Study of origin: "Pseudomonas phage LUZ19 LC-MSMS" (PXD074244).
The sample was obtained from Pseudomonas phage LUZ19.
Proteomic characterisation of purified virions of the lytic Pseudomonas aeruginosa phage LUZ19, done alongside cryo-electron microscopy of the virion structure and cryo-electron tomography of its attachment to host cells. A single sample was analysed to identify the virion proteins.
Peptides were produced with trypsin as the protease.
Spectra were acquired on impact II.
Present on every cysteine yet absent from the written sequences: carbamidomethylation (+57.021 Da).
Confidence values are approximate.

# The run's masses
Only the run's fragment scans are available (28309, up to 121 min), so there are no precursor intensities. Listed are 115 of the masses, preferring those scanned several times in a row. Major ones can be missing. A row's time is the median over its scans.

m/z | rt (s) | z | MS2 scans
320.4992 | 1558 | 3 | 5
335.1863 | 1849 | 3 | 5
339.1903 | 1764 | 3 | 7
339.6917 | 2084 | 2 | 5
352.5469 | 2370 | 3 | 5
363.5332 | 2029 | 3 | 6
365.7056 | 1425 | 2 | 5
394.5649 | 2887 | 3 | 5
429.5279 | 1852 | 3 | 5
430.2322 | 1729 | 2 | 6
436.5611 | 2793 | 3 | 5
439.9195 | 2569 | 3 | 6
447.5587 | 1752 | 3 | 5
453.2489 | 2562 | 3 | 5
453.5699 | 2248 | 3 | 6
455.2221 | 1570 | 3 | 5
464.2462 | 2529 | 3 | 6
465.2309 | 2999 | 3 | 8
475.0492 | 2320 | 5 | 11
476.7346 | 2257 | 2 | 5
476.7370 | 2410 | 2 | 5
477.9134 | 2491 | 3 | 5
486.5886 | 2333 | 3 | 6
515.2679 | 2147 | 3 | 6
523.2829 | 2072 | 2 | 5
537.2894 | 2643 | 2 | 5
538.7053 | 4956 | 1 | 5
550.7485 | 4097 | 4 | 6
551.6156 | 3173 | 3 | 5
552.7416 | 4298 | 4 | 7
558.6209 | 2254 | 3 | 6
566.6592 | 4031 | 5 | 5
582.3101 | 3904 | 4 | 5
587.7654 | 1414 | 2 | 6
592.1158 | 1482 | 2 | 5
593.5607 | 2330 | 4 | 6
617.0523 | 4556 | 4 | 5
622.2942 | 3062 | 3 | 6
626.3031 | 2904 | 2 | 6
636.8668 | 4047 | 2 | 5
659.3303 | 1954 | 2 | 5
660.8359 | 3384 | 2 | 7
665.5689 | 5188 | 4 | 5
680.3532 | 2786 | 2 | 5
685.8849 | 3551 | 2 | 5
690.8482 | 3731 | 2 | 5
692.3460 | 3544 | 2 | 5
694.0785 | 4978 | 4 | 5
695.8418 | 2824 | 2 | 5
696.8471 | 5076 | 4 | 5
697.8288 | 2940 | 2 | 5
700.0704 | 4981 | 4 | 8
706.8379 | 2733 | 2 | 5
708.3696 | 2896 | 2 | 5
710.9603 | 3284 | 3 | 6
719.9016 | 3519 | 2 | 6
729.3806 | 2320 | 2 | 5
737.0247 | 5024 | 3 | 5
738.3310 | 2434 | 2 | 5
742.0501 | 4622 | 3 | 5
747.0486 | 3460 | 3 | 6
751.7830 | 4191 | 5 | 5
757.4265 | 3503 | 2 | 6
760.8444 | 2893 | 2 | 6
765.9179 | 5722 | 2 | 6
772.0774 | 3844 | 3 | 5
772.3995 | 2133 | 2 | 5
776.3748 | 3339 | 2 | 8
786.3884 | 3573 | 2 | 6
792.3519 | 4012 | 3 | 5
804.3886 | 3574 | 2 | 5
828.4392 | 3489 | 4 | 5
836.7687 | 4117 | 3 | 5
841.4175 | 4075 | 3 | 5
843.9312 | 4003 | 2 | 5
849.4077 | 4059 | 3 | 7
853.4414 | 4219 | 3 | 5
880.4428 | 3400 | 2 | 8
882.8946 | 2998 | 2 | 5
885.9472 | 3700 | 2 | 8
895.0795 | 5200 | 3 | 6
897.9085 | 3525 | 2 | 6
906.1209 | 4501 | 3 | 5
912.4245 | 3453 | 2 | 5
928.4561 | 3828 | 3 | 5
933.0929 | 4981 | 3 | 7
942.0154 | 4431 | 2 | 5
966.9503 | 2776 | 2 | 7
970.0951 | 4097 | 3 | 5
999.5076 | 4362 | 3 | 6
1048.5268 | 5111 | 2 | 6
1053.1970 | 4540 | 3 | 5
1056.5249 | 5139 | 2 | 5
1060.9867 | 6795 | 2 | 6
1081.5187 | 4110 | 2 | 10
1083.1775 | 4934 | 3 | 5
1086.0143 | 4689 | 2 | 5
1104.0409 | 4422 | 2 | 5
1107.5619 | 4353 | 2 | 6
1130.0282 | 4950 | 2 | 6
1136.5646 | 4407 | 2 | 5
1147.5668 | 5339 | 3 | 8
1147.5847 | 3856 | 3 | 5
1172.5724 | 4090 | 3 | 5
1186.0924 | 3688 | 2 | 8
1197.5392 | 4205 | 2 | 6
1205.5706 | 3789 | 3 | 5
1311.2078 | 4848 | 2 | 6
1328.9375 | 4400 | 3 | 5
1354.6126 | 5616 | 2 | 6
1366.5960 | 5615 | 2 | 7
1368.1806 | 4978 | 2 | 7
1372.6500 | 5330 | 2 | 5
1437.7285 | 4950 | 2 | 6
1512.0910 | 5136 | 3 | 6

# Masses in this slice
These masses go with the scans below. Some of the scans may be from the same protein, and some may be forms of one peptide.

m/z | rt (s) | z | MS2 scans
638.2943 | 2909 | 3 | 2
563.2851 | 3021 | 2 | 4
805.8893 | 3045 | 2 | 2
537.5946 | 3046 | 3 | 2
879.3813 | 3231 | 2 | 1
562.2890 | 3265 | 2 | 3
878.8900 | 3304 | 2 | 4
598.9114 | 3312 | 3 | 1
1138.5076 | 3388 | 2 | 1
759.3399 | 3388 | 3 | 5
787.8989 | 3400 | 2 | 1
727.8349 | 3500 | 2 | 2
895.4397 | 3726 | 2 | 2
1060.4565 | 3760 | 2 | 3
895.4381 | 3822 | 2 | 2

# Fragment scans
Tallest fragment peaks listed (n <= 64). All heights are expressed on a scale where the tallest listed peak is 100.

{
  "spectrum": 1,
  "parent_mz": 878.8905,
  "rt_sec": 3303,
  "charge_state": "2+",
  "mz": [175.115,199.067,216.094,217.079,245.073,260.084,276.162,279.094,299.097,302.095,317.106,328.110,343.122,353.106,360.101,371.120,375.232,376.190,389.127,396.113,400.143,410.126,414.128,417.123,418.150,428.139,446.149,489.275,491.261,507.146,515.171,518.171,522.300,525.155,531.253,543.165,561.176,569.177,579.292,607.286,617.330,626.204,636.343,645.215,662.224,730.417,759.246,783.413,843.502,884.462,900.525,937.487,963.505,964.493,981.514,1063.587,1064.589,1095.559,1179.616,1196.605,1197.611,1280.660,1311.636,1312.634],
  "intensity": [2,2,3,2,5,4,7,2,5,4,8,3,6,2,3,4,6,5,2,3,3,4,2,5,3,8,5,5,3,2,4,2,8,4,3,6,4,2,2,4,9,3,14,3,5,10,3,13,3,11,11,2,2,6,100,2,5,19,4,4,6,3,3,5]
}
Candidate: GSGDEDTNPTFNFVTR (high)
Fragment matches:
- 217.079: DT internal
- 260.084: SGD internal
- 276.162: y2
- 299.097: b4-H2O
- 302.095: GDE internal
- 317.106: b4
- 360.101: DED internal
- 375.232: y3
- 389.127: SGDE internal
- 417.123: GDED internal
- 428.139: b5-H2O
- 446.149: b5
- 491.261: y8²⁺
- 522.300: y4
- 543.165: b6-H2O
- 561.176: b6
- 607.286: PTFNF internal
- 636.343: y5
- 662.224: b7
- 759.246: b8-NH3
- 783.413: y6
- 884.462: y7
- 963.505: y8-H2O
- 964.493: y8-NH3
- 981.514: y8
- 1095.559: y9
- 1196.605: y10
- 1311.636: y11
Probably co-isolated: NTDGSTDYGILQINSR, 2+, precursor 877.42. Ions: y3 376.190, y4 489.275, y5 617.330, y6 730.417, y7 843.502, y8 900.525, y9 1063.587

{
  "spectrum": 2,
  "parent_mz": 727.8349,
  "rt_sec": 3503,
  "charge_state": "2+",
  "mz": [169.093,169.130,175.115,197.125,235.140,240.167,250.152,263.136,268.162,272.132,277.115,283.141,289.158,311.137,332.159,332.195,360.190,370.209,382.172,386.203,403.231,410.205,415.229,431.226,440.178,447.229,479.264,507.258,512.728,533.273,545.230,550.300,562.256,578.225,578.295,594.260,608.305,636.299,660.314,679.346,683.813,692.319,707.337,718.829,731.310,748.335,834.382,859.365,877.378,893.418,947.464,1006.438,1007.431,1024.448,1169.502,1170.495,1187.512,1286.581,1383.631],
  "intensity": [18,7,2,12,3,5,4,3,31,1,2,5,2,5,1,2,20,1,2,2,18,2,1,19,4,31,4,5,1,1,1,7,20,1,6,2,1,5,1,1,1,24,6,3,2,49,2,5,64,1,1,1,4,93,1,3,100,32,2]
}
Candidate: APVYFEWDSANR (high)
Fragment matches:
- 240.167: a3
- 250.152: b3-H2O
- 268.162: b3
- 272.132: y2-NH3
- 289.158: y2
- 311.137: YF internal
- 360.190: PVY internal
- 403.231: a4
- 410.205: VYF internal
- 431.226: b4
- 440.178: YFE internal
- 447.229: y4
- 507.258: PVYF internal
- 512.728: y8²⁺
- 545.230: y5-NH3
- 550.300: a5
- 562.256: y5
- 578.225: FEWD internal
- 578.295: b5
- 594.260: y9²⁺
- 636.299: PVYFE internal
- 679.346: a6
- 683.813: y11-NH3²⁺
- 692.319: y11²⁺
- 707.337: b6
- 718.829: precursor-H2O²⁺
- 731.310: y6-NH3
- 748.335: y6
- 859.365: y7-H2O
- 877.378: y7
- 893.418: b7
- 1006.438: y8-H2O
- 1007.431: y8-NH3
- 1024.448: y8
- 1169.502: y9-H2O
- 1170.495: y9-NH3
- 1187.512: y9
- 1286.581: y10
- 1383.631: y11

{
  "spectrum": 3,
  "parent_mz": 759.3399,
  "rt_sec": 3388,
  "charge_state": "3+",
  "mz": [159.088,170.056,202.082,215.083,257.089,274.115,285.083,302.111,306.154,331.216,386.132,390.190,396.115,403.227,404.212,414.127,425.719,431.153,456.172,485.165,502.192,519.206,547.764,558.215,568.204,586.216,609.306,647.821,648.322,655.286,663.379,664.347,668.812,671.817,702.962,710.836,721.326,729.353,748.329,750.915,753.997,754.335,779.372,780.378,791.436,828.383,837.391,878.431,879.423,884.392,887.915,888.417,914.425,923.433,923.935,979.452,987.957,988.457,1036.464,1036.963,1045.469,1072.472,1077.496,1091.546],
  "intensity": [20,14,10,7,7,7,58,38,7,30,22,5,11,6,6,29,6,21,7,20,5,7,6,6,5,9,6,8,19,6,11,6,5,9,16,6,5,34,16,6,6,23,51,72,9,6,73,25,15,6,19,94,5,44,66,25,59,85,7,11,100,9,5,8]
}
Candidate: WDEATDTYSLNELEYDRR (high)
Fragment matches:
- 274.115: a2
- 302.111: b2
- 331.216: y2
- 431.153: b3
- 502.192: b4
- 547.764: y8²⁺
- 609.306: y4
- 647.821: y10²⁺
- 721.326: y5-NH3
- 729.353: y11²⁺
- 828.383: y13-H2O²⁺
- 837.391: y13²⁺
- 887.915: y14²⁺
- 914.425: y15-H2O²⁺
- 923.433: y15²⁺
- 923.935: y15²⁺+i
- 987.957: y16²⁺
- 988.457: y16²⁺+i
- 1036.464: y17-H2O²⁺
- 1036.963: y17-NH3²⁺
- 1045.469: y17²⁺
- 1077.496: y8-NH3

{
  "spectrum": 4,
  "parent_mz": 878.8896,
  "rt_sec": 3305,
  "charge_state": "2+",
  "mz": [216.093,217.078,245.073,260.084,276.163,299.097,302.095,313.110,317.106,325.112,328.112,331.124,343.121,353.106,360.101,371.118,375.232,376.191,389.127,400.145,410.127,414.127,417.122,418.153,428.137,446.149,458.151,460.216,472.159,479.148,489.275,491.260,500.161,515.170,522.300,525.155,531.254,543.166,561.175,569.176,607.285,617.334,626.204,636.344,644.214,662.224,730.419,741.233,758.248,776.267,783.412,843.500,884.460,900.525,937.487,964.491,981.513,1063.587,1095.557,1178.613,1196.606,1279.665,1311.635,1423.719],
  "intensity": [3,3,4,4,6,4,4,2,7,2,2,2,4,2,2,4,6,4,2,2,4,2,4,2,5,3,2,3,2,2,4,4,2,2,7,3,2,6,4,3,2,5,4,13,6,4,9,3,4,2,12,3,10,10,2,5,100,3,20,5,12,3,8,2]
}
The same precursor as scan 1 and at about the same time. The peaks in common include that scan's y5, y6, y7, y8, y8²⁺, y9, y10 and y11.
Candidate: GSGDEDTNPTFNFVTR (high)
Fragment matches:
- 276.163: y2
- 299.097: b4-H2O
- 302.095: GDE internal
- 317.106: b4
- 360.101: DED internal
- 375.232: y3
- 389.127: SGDE internal
- 417.122: GDED internal
- 418.153: a5
- 428.137: b5-H2O
- 446.149: b5
- 460.216: NPTF internal
- 491.260: y8²⁺
- 522.300: y4
- 543.166: b6-H2O
- 561.175: b6
- 607.285: PTFNF internal
- 636.344: y5
- 644.214: b7-H2O
- 662.224: b7
- 758.248: b8-H2O
- 776.267: b8
- 783.412: y6
- 884.460: y7
- 964.491: y8-NH3
- 981.513: y8
- 1095.557: y9
- 1196.606: y10
- 1311.635: y11
Probably co-isolated: NTDGSTDYGILQINSR, 2+, precursor 877.42. Ions: b3 331.124, y3 376.191, y4 489.275, y5 617.334, y6 730.419, y7 843.500, y8 900.525, y9 1063.587, y10 1178.613, y11 1279.665, y13 1423.719

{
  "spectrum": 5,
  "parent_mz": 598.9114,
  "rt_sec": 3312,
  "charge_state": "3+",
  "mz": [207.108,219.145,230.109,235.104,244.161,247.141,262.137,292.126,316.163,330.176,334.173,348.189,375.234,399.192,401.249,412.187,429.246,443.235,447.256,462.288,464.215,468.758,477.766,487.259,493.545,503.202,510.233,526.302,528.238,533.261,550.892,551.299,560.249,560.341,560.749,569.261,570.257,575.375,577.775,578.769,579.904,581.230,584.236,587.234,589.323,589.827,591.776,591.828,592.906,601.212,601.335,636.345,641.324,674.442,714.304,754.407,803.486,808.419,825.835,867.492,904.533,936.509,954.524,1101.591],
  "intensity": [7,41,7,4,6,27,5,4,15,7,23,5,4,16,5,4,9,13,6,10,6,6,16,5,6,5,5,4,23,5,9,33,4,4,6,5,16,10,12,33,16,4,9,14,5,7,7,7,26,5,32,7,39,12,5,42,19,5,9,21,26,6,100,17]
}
Candidate: GSGDEDTNPTFNFVTR with a calcium ion in place of two protons (+37.947 Da) (unlocalised) (low)
Fragment matches:
- 375.234: y3
- 550.892: y14³⁺
- 579.904: y15³⁺
- 592.906: precursor-H2O³⁺
- 636.345: y5
- 825.835: y14²⁺

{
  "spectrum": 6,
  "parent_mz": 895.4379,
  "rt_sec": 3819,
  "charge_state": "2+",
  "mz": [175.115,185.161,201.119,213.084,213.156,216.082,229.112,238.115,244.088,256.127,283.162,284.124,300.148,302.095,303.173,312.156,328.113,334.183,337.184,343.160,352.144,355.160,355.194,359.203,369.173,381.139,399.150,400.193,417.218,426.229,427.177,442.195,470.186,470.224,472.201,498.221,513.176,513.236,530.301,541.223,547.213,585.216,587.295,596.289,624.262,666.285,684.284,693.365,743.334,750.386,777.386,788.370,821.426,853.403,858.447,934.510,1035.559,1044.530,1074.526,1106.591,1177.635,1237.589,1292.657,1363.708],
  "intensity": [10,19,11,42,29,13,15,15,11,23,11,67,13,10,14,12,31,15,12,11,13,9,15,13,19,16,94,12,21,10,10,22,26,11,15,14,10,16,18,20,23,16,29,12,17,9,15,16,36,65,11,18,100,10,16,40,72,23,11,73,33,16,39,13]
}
Candidate: VDPDAN[Deamidated]AATIAGYLNQR (high)
Fragment matches:
- 284.124: PDA internal
- 303.173: y2
- 312.156: b3
- 328.113: DPD internal
- 399.150: DPDA internal
- 400.193: y3-NH3
- 417.218: y3
- 427.177: b4
- 470.186: PDAN[Deamidated]A internal
- 470.224: a5
- 498.221: b5
- 530.301: y4
- 541.223: PDAN[Deamidated]AA internal
- 666.285: b7-H2O
- 684.284: b7
- 693.365: y5
- 750.386: y6
- 821.426: y7
- 934.510: y8
- 1035.559: y9
- 1106.591: y10
- 1177.635: y11
- 1292.657: y12
- 1363.708: y13

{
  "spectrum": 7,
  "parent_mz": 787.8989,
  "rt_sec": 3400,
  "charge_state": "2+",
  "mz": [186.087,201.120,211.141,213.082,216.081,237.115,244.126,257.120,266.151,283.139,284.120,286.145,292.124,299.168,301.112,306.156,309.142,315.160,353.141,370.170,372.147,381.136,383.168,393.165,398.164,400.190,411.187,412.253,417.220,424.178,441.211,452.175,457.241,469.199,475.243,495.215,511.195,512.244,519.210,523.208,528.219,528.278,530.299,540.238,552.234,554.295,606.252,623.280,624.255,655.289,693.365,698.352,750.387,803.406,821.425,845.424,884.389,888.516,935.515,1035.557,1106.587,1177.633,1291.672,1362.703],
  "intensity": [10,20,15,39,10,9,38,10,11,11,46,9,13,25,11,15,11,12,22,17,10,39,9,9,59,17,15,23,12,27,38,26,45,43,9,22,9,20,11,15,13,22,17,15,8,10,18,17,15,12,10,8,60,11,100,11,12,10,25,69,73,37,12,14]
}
Relative to scan 6, the neutral mass is about 215.08 Da lighter. The peaks in common include scan 6's y3, y4, y5, y6, y7, y9, y10 and y11. Moved by the same mass: scan 6's b7 to 469.199 (b5 here).
Candidate: PDANAATIAGYLNQR (high)
Fragment matches:
- 186.087: AN internal
- 244.126: AAT internal
- 284.120: b3
- 286.145: y2-NH3
- 301.112: DAN internal
- 370.170: a4
- 372.147: DANA internal
- 381.136: b4-NH3
- 398.164: b4
- 400.190: y3-NH3
- 417.220: y3
- 452.175: b5-NH3
- 469.199: b5
- 512.244: a6
- 523.208: b6-NH3
- 530.299: y4
- 540.238: b6
- 623.280: b7-H2O
- 624.255: b7-NH3
- 693.365: y5
- 750.387: y6
- 821.425: y7
- 1035.557: y9
- 1106.587: y10
- 1177.633: y11
- 1291.672: y12
- 1362.703: y13

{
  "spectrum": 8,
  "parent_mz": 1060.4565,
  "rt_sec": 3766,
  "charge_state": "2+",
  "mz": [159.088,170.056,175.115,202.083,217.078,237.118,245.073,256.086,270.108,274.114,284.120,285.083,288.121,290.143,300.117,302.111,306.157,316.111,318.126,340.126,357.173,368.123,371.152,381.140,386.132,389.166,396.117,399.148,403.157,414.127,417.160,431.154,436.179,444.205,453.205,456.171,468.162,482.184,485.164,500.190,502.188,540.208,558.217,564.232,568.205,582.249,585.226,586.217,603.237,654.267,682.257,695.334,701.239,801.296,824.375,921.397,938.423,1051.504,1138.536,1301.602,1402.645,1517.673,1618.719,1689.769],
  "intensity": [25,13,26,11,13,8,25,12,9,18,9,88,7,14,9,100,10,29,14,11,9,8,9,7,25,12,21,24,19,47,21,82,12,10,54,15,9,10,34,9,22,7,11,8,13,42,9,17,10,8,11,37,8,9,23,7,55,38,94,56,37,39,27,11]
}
Compared with scan 3, the neutral mass is about 156.10 Da lighter. Recurring here: scan 3's b2, b3 and b4. Moved by the same mass: scan 3's y4 to 453.205 (y3 here).
Candidate: WDEATDTYSLNELEYDR (high)
Fragment matches:
- 274.114: a2
- 290.143: y2
- 300.117: TDT-H2O internal
- 302.111: b2
- 316.111: DEA internal
- 318.126: TDT internal
- 357.173: LNE internal
- 389.166: ATDT internal
- 403.157: a3
- 417.160: DEAT internal
- 431.154: b3
- 436.179: y3-NH3
- 444.205: SLNE internal
- 453.205: y3
- 502.188: b4
- 564.232: y4-H2O
- 582.249: y4
- 585.226: b5-H2O
- 603.237: b5
- 695.334: y5
- 801.296: b7-H2O
- 824.375: y6
- 921.397: y7-NH3
- 938.423: y7
- 1051.504: y8
- 1138.536: y9
- 1301.602: y10
- 1402.645: y11
- 1517.673: y12
- 1618.719: y13
- 1689.769: y14

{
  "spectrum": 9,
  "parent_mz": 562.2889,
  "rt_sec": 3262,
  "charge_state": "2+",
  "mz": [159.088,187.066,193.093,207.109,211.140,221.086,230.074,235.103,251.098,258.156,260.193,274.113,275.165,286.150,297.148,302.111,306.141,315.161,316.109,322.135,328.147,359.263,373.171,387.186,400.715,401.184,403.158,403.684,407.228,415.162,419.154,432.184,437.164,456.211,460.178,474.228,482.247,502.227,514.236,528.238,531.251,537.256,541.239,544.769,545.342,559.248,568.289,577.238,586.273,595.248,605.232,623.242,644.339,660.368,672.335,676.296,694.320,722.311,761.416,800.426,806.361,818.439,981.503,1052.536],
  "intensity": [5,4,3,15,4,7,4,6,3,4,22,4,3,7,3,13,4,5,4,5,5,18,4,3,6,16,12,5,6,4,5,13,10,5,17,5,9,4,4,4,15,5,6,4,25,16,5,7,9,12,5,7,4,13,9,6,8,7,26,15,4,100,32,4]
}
Candidate: AAYGTDWVLK (high)
Fragment matches:
- 260.193: y2
- 302.111: DW internal
- 306.141: b3
- 359.263: y3
- 400.715: y7-H2O²⁺
- 403.158: TDW internal
- 437.164: YGTD internal
- 460.178: GTDW internal
- 482.247: y8-H2O²⁺
- 502.227: TDWV internal
- 545.342: y4
- 660.368: y5
- 761.416: y6
- 800.426: y7-H2O
- 818.439: y7
- 981.503: y8
- 1052.536: y9

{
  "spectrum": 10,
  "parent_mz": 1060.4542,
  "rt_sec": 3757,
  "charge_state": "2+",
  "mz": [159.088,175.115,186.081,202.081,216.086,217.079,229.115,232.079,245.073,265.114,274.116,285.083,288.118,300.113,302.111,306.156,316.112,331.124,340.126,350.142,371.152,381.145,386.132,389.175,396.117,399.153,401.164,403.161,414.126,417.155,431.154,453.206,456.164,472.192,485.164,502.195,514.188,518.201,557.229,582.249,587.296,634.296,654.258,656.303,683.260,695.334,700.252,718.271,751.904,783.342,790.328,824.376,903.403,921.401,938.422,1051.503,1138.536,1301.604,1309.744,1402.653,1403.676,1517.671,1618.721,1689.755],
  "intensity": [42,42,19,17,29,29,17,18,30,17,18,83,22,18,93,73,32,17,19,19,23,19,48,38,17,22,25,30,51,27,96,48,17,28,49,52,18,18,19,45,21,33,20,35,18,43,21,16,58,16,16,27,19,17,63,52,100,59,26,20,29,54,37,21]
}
Same precursor as scan 8 and at about the same time. Shared peaks include scan 8's y7, y8, y9, y10, y11, y12, y13 and y14.
Candidate: WDEATDTYSLNELEYDR (high)
Fragment matches:
- 274.116: a2
- 288.118: ATD internal
- 302.111: b2
- 316.112: DEA internal
- 403.161: a3
- 431.154: b3
- 453.206: y3
- 502.195: b4
- 582.249: y4
- 695.334: y5
- 700.252: b6-H2O
- 718.271: b6
- 824.376: y6
- 921.401: y7-NH3
- 938.422: y7
- 1051.503: y8
- 1138.536: y9
- 1301.604: y10
- 1402.653: y11
- 1517.671: y12
- 1618.721: y13
- 1689.755: y14

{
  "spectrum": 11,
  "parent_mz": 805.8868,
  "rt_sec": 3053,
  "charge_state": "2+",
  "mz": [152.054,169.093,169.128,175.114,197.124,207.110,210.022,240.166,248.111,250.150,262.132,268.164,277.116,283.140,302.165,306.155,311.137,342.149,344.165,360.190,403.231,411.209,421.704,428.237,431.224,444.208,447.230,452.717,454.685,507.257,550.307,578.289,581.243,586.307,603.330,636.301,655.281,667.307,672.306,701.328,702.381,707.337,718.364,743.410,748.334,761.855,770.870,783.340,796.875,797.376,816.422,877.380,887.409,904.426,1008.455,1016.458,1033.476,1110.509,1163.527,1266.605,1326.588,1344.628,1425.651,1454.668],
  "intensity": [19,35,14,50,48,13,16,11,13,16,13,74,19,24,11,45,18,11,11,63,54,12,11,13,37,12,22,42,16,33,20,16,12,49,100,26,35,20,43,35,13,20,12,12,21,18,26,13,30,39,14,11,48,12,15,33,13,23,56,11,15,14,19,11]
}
Compared with scan 2, this peptide measures about 156.10 Da heavier. The peaks in common include scan 2's b3, b4, b5 and b6. Moved by the same mass, divided by the ion's charge: scan 2's y4 to 603.330 (y5 here), y5 to 718.364 (y6 here), y6 to 904.426 (y7 here), y7 to 1033.476 (y8 here), y9²⁺ to 672.306 (y10²⁺ here).
Candidate: APVYFEWDSANRR (high)
Fragment matches:
- 169.093: b2
- 240.166: a3
- 250.150: b3-H2O
- 268.164: b3
- 277.116: FE internal
- 283.140: YF-CO internal
- 311.137: YF internal
- 360.190: PVY internal
- 403.231: a4
- 428.237: y3-NH3
- 431.224: b4
- 444.208: y7-NH3²⁺
- 452.717: y7²⁺
- 507.257: PVYF internal
- 578.289: b5
- 586.307: y5-NH3
- 603.330: y5
- 636.301: PVYFE internal
- 672.306: y10²⁺
- 701.328: y6-NH3
- 707.337: b6
- 718.364: y6
- 761.855: y12-NH3²⁺
- 796.875: precursor-H2O²⁺
- 797.376: precursor-NH3²⁺
- 887.409: y7-NH3
- 904.426: y7
- 1008.455: b8
- 1016.458: y8-NH3
- 1033.476: y8
- 1163.527: y9-NH3
- 1326.588: y10-NH3
- 1425.651: y11-NH3

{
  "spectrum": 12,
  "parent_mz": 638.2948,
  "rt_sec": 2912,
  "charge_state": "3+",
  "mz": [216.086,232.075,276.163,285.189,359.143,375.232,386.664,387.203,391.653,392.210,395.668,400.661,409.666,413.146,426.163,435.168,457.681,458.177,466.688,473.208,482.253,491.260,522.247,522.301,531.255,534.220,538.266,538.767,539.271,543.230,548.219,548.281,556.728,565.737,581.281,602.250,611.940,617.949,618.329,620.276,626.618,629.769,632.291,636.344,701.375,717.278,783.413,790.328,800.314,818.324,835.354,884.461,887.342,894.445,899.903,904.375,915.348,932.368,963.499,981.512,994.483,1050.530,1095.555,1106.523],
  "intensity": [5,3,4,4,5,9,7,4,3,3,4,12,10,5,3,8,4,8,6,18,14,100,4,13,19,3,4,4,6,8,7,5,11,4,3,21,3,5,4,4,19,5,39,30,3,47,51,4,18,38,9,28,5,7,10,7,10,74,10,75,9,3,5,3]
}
Compared with scan 1, this peptide measures about 156.10 Da heavier. Shared peaks include that scan's y3, y4, y5, y6, y7, y8, y8²⁺ and y9. Shifted by that mass: that scan's b4 to 473.208 (b5 here), b5 to 602.250 (b6 here), b6 to 717.278 (b7 here), b7 to 818.324 (b8 here).
Candidate: RGSGDEDTNPTFNFVTR (high)
Fragment matches:
- 276.163: y2
- 359.143: b7²⁺
- 375.232: y3
- 392.210: y6²⁺
- 400.661: b8-H2O²⁺
- 409.666: b8²⁺
- 457.681: b9-H2O²⁺
- 458.177: b9-NH3²⁺
- 466.688: b9²⁺
- 473.208: b5
- 482.253: y8-H2O²⁺
- 491.260: y8²⁺
- 522.301: y4
- 539.271: y9-H2O²⁺
- 548.281: y9²⁺
- 556.728: b11-H2O²⁺
- 565.737: b11²⁺
- 602.250: b6
- 618.329: y5-H2O
- 632.291: precursor-H2O³⁺
- 636.344: y5
- 717.278: b7
- 783.413: y6
- 790.328: a8
- 800.314: b8-H2O
- 818.324: b8
- 884.461: y7
- 904.375: a9
- 915.348: b9-NH3
- 932.368: b9
- 963.499: y8-H2O
- 981.512: y8
- 1095.555: y9

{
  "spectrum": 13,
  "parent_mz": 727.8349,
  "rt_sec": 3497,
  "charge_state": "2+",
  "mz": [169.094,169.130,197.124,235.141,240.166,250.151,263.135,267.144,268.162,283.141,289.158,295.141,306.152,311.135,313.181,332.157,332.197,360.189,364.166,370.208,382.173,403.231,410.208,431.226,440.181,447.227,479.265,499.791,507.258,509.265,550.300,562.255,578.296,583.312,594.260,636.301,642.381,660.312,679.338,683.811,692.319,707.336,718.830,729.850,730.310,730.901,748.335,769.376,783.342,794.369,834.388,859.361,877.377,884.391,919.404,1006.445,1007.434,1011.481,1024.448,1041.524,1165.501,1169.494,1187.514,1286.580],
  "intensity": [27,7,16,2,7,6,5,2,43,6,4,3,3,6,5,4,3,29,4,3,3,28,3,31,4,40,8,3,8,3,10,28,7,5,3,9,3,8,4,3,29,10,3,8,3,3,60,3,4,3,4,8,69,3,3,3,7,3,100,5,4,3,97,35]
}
The same precursor as scan 2 and at about the same time. The peaks in common include that scan's y5, y6, y7, y8, y9, y9²⁺, y10 and y11²⁺.
Candidate: APVYFEWDSANR (high)
Fragment matches:
- 250.151: b3-H2O
- 268.162: b3
- 283.141: YF-CO internal
- 289.158: y2
- 311.135: YF internal
- 360.189: PVY internal
- 403.231: a4
- 410.208: VYF internal
- 431.226: b4
- 440.181: YFE internal
- 447.227: y4
- 507.258: PVYF internal
- 550.300: a5
- 562.255: y5
- 578.296: b5
- 594.260: y9²⁺
- 636.301: PVYFE internal
- 683.811: y11-NH3²⁺
- 692.319: y11²⁺
- 707.336: b6
- 718.830: precursor-H2O²⁺
- 748.335: y6
- 859.361: y7-H2O
- 877.377: y7
- 1006.445: y8-H2O
- 1007.434: y8-NH3
- 1024.448: y8
- 1169.494: y9-H2O
- 1187.514: y9
- 1286.580: y10

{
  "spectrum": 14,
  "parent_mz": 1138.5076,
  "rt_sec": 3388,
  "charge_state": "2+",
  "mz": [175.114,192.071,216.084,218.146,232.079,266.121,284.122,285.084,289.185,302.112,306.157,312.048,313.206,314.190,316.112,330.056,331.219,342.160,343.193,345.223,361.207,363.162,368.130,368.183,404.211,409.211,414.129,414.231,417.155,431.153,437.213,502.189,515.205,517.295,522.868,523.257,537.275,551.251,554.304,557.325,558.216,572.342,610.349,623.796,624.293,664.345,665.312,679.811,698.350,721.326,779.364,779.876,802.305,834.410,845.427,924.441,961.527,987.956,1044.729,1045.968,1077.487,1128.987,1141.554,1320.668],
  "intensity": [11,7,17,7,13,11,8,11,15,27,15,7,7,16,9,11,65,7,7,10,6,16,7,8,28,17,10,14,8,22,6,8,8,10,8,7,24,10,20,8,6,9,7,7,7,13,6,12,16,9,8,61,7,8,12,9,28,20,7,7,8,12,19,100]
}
The same neutral mass as scan 3, at another charge and at about the same time. The peaks in common include scan 3's b2, b3, b4, y2 and y16²⁺.
Candidate: WDEATDTYSLNELEYDRR (fairly high)
Fragment matches:
- 302.112: b2
- 313.206: y2-H2O
- 314.190: y2-NH3
- 316.112: DEA internal
- 331.219: y2
- 431.153: b3
- 502.189: b4
- 721.326: y5-NH3
- 779.876: y12²⁺
- 834.410: y6-NH3
- 987.956: y16²⁺
- 1077.487: y8-NH3

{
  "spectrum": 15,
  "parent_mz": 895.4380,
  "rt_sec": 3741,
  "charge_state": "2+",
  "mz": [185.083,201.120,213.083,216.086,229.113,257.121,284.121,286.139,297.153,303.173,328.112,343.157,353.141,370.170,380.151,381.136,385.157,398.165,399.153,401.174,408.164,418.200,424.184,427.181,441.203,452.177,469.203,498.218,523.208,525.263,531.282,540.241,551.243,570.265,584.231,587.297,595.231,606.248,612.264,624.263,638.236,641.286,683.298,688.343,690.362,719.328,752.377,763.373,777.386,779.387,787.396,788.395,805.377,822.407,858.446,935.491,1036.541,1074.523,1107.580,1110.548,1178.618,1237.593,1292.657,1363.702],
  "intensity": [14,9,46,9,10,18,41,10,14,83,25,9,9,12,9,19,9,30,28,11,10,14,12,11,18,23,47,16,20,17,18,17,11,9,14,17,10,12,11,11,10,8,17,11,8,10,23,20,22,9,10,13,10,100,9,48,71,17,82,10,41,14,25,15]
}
The same precursor as scan 6. A modification may sit on another residue here, which would move the fragments between the two sites. The peaks in common include that scan's b4, b5, y2, y12 and y13.
Candidate: VDPDANAATIAGYLN[Deamidated]QR (fairly high)
Fragment matches:
- 303.173: y2
- 328.112: DPD internal
- 398.165: PDAN internal
- 399.153: DPDA internal
- 401.174: y3-NH3
- 418.200: y3
- 427.181: b4
- 469.203: PDANA internal
- 498.218: b5
- 531.282: y4
- 540.241: PDANAA internal
- 595.231: b6-NH3
- 612.264: b6
- 683.298: b7
- 779.387: y15-H2O²⁺
- 788.395: y15²⁺
- 805.377: y7-NH3
- 822.407: y7
- 935.491: y8
- 1036.541: y9
- 1107.580: y10
- 1178.618: y11
- 1292.657: y12
- 1363.702: y13

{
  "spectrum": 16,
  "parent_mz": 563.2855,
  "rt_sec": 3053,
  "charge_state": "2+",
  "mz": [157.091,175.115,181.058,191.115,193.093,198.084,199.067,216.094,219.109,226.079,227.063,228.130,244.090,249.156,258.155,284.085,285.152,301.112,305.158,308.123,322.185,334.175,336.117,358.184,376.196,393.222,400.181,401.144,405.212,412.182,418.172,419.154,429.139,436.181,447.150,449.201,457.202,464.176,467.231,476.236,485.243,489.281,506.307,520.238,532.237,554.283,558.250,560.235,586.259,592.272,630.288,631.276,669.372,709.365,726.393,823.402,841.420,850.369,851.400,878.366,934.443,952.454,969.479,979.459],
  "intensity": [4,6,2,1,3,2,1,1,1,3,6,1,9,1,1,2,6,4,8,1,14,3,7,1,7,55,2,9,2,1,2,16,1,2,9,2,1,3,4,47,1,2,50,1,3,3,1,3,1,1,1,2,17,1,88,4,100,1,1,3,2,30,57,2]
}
Candidate: GVQDGYIAFR (high)
Fragment matches:
- 175.115: y1
- 244.090: QD internal
- 285.152: b3
- 301.112: QDG internal
- 305.158: y2-NH3
- 322.185: y2
- 334.175: GYI internal
- 336.117: DGY internal
- 376.196: y3-NH3
- 393.222: y3
- 400.181: b4
- 405.212: GYIA internal
- 449.201: DGYI internal
- 457.202: b5
- 464.176: QDGY internal
- 476.236: y8-H2O²⁺
- 485.243: y8²⁺
- 489.281: y4-NH3
- 506.307: y4
- 554.283: precursor-H2O²⁺
- 669.372: y5
- 709.365: y6-NH3
- 726.393: y6
- 823.402: y7-H2O
- 841.420: y7
- 934.443: b9-NH3
- 952.454: y8-NH3
- 969.479: y8

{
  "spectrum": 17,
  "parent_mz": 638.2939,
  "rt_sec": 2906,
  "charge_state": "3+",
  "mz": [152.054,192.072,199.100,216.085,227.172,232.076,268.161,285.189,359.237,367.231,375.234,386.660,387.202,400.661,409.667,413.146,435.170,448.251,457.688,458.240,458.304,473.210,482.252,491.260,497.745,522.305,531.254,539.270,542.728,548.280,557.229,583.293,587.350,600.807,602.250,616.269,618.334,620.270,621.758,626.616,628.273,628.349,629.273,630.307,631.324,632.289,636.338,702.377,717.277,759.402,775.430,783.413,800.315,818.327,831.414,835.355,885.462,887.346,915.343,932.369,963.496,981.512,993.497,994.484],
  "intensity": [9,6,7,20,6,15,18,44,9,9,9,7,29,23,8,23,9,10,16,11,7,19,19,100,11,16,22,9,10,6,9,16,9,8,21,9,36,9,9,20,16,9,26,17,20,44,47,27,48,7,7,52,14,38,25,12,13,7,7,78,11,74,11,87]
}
Same precursor as scan 12 and at about the same time. The peaks in common include scan 12's b9, y3, y4, y5, y6, y8, y8²⁺ and y9²⁺.
Candidate: RGSGDEDTNPTFNFVTR (high)
Fragment matches:
- 375.234: y3
- 400.661: b8-H2O²⁺
- 409.667: b8²⁺
- 457.688: b9-H2O²⁺
- 473.210: b5
- 482.252: y8-H2O²⁺
- 491.260: y8²⁺
- 522.305: y4
- 539.270: y9-H2O²⁺
- 548.280: y9²⁺
- 557.229: b11-NH3²⁺
- 602.250: b6
- 618.334: y5-H2O
- 632.289: precursor-H2O³⁺
- 636.338: y5
- 717.277: b7
- 783.413: y6
- 800.315: b8-H2O
- 818.327: b8
- 915.343: b9-NH3
- 932.369: b9
- 963.496: y8-H2O
- 981.512: y8

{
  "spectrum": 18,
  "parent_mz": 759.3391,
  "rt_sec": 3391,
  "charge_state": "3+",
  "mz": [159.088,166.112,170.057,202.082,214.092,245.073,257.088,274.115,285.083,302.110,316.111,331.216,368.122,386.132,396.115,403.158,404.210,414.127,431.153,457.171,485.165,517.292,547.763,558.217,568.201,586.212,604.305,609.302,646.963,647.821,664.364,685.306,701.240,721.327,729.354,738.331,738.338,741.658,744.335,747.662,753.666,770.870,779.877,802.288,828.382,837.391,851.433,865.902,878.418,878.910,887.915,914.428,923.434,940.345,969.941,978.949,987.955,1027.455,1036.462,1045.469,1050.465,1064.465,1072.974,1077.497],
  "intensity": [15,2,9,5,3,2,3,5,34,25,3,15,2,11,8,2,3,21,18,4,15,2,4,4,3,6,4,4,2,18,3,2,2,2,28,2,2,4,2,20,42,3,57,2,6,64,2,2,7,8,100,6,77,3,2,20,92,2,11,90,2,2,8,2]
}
Same precursor as scan 3 and at about the same time. Shared peaks include that scan's y8²⁺, y10²⁺, y11²⁺, y13²⁺, y14²⁺, y15²⁺, y16²⁺ and y17²⁺.
Candidate: WDEATDTYSLNELEYDRR (high)
Fragment matches:
- 166.112: y2²⁺
- 274.115: a2
- 302.110: b2
- 316.111: DEA internal
- 331.216: y2
- 403.158: a3
- 431.153: b3
- 547.763: y8²⁺
- 604.305: y9²⁺
- 609.302: y4
- 647.821: y10²⁺
- 721.327: y5-NH3
- 729.354: y11²⁺
- 753.666: precursor-NH3³⁺
- 770.870: y12-H2O²⁺
- 779.877: y12²⁺
- 828.382: y13-H2O²⁺
- 837.391: y13²⁺
- 851.433: y6
- 878.910: y14-H2O²⁺
- 887.915: y14²⁺
- 914.428: y15-H2O²⁺
- 923.434: y15²⁺
- 978.949: y16-H2O²⁺
- 987.955: y16²⁺
- 1036.462: y17-H2O²⁺
- 1045.469: y17²⁺
- 1077.497: y8-NH3

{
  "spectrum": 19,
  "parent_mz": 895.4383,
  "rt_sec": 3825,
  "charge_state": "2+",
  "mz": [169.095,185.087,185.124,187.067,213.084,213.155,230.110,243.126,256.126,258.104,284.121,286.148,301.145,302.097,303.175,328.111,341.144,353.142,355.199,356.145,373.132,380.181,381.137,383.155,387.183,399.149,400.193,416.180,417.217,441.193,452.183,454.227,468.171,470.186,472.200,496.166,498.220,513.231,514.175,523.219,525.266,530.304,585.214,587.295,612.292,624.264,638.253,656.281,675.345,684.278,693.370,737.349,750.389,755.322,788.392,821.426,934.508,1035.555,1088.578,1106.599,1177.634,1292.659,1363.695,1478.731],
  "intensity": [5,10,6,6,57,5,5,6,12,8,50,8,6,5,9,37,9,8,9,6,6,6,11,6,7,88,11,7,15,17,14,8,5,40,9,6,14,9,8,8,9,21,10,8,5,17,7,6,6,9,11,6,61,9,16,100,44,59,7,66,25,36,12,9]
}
Same precursor as scan 15. A modification may sit on another residue here, which would move the fragments between the two sites. Recurring here: scan 15's b5, y2, y12, y13 and y15²⁺.
Candidate: VDPDAN[Deamidated]AATIAGYLNQR (high)
Fragment matches:
- 286.148: y2-NH3
- 302.097: DAN[Deamidated] internal
- 303.175: y2
- 373.132: DAN[Deamidated]A internal
- 399.149: DPDA internal
- 400.193: y3-NH3
- 417.217: y3
- 470.186: PDAN[Deamidated]A internal
- 498.220: b5
- 530.304: y4
- 684.278: b7
- 693.370: y5
- 750.389: y6
- 755.322: b8
- 788.392: y15²⁺
- 821.426: y7
- 934.508: y8
- 1035.555: y9
- 1088.578: y10-H2O
- 1106.599: y10
- 1177.634: y11
- 1292.659: y12
- 1363.695: y13
- 1478.731: y14

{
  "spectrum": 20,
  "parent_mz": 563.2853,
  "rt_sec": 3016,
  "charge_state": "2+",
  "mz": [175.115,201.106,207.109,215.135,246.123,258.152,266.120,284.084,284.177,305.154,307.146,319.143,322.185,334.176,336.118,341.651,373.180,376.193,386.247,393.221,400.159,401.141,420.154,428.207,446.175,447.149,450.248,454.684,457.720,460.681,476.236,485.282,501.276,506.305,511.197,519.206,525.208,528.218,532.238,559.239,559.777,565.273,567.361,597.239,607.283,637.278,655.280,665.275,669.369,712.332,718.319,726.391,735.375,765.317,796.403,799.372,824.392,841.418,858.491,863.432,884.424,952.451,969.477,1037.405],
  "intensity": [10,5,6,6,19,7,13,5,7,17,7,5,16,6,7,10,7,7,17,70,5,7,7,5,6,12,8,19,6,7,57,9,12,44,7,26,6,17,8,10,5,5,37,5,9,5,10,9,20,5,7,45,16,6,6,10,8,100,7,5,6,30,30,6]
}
The same precursor as scan 16. The peaks in common include scan 16's y2, y3, y4, y5, y6, y7 and y8.
Candidate: GVQDGYIAFR (high)
Fragment matches:
- 322.185: y2
- 334.176: GYI internal
- 336.118: DGY internal
- 376.193: y3-NH3
- 393.221: y3
- 476.236: y8-H2O²⁺
- 506.305: y4
- 669.369: y5
- 726.391: y6
- 824.392: y7-NH3
- 841.418: y7
- 952.451: y8-NH3
- 969.477: y8
Probably co-isolated: HQFDHQDEWTQSFDM[Oxidation]RK, 4+, precursor 563.49. Ions: y3 450.248, b4 528.218, y4 565.273, b5 665.275, y6 799.372, b8 1037.405

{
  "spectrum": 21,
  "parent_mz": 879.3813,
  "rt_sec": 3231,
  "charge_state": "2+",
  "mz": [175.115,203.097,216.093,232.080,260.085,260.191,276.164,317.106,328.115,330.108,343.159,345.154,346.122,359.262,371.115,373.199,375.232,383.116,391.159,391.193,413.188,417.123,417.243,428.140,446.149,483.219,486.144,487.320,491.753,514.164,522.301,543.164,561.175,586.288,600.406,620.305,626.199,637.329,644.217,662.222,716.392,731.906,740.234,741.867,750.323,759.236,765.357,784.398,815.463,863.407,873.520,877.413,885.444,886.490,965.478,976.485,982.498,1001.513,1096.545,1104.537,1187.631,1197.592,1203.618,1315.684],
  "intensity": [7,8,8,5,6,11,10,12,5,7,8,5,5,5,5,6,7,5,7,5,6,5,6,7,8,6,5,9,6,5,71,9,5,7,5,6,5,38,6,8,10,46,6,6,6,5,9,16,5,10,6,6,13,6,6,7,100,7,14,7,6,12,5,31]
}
Relative to scan 1, this peptide measures about 0.98 Da heavier. Shared peaks include scan 1's b4, b5, b6, b7, y2, y3 and y4. Moved by the same mass, divided by the ion's charge: scan 1's y5 to 637.329, y6 to 784.398, y7 to 885.444, y8 to 982.498, y8²⁺ to 491.753.
Candidate: GSGDEDTNPTFN[Deamidated]FVTR (high)
Fragment matches:
- 260.085: SGD internal
- 276.164: y2
- 317.106: b4
- 328.115: EDT-H2O internal
- 346.122: EDT internal
- 375.232: y3
- 417.123: GDED internal
- 428.140: b5-H2O
- 446.149: b5
- 491.753: y8²⁺
- 522.301: y4
- 543.164: b6-H2O
- 561.175: b6
- 620.305: y5-NH3
- 637.329: y5
- 644.217: b7-H2O
- 662.222: b7
- 759.236: b8-NH3
- 784.398: y6
- 885.444: y7
- 965.478: y8-NH3
- 982.498: y8
- 1096.545: y9
- 1197.592: y10

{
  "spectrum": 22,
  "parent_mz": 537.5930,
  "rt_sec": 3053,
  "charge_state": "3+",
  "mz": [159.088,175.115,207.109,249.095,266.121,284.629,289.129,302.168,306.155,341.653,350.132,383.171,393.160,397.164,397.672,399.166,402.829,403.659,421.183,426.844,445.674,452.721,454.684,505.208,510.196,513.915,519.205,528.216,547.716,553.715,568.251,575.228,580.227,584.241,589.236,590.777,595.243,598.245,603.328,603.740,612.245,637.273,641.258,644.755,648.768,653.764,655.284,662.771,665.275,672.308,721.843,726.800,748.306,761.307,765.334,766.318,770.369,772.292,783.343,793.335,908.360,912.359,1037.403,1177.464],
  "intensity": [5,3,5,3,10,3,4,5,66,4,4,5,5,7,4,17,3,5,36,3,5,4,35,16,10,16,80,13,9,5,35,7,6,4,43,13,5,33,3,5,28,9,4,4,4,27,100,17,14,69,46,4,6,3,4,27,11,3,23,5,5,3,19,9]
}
Same neutral mass as scan 11, in a different charge state and at about the same time. The peaks in common include that scan's y5, y7²⁺ and y10²⁺.
Candidate: APVYFEWDSANRR (high)
Fragment matches:
- 302.168: y5²⁺
- 452.721: y7²⁺
- 513.915: y12³⁺
- 590.777: y9²⁺
- 603.328: y5
- 672.308: y10²⁺
- 721.843: y11²⁺
- 770.369: y12²⁺

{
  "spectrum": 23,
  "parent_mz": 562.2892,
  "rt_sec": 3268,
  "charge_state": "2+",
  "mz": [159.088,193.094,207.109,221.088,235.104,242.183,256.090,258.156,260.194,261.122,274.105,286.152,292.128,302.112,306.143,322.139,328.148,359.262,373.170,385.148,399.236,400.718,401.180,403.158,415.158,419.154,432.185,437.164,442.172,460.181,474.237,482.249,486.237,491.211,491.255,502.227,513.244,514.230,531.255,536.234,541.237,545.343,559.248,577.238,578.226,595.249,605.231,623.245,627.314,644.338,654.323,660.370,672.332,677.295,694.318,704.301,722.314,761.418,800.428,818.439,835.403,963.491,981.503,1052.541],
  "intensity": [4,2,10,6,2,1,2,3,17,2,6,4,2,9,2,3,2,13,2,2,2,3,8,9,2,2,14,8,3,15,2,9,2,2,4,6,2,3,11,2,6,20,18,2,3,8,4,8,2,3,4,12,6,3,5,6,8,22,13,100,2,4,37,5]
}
Same precursor as scan 9 and at about the same time. Shared peaks include that scan's y2, y3, y4, y5, y6, y7, y8 and y9.
Candidate: AAYGTDWVLK (high)
Fragment matches:
- 242.183: y2-H2O
- 260.194: y2
- 274.105: GTD internal
- 286.152: WV internal
- 292.128: AYG internal
- 302.112: DW internal
- 306.143: b3
- 322.139: YGT internal
- 359.262: y3
- 385.148: TDW-H2O internal
- 399.236: WVL internal
- 400.718: y7-H2O²⁺
- 401.180: DWV internal
- 403.158: TDW internal
- 437.164: YGTD internal
- 460.181: GTDW internal
- 482.249: y8-H2O²⁺
- 491.255: y8²⁺
- 502.227: TDWV internal
- 545.343: y4
- 660.370: y5
- 761.418: y6
- 800.428: y7-H2O
- 818.439: y7
- 963.491: y8-H2O
- 981.503: y8
- 1052.541: y9

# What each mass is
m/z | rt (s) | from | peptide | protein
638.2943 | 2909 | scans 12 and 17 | RGSGDEDTNPTFNFVTR | gp34
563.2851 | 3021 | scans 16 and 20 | GVQDGYIAFR | gp34
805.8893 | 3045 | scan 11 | APVYFEWDSANRR | gp34
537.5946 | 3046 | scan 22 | APVYFEWDSANRR | gp34
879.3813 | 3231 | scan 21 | GSGDEDTNPTFN[Deamidated]FVTR | gp34
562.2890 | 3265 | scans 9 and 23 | AAYGTDWVLK | gp34
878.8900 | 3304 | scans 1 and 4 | GSGDEDTNPTFNFVTR | gp34
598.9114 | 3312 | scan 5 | GSGDEDTNPTFNFVTR plus a calcium ion in place of two protons (+37.947 Da), site not determined (only a guess) | gp34, if the peptide is right
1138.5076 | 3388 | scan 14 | WDEATDTYSLNELEYDRR | gp34
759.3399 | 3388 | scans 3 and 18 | WDEATDTYSLNELEYDRR | gp34
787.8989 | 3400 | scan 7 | PDANAATIAGYLNQR | gp34
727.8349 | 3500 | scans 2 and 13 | APVYFEWDSANR | gp34
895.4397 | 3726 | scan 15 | VDPDANAATIAGYLN[Deamidated]QR | gp34
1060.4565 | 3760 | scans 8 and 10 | WDEATDTYSLNELEYDR | gp34
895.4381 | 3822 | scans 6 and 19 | VDPDAN[Deamidated]AATIAGYLNQR | gp34

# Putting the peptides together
- Scans 1, 2, 3, 4, 6, 7, 8, 9, 10, 11, 12, 13, 14, 15, 16, 17, 18, 19, 20, 21, 22 and 23: 10 peptides of Tail tubular protein B (gp34, A9J7C0). These scans cover residues 234-260, 321-333, 338-347 and 355-388 of its 826 residues. Scan 5 may belong here too.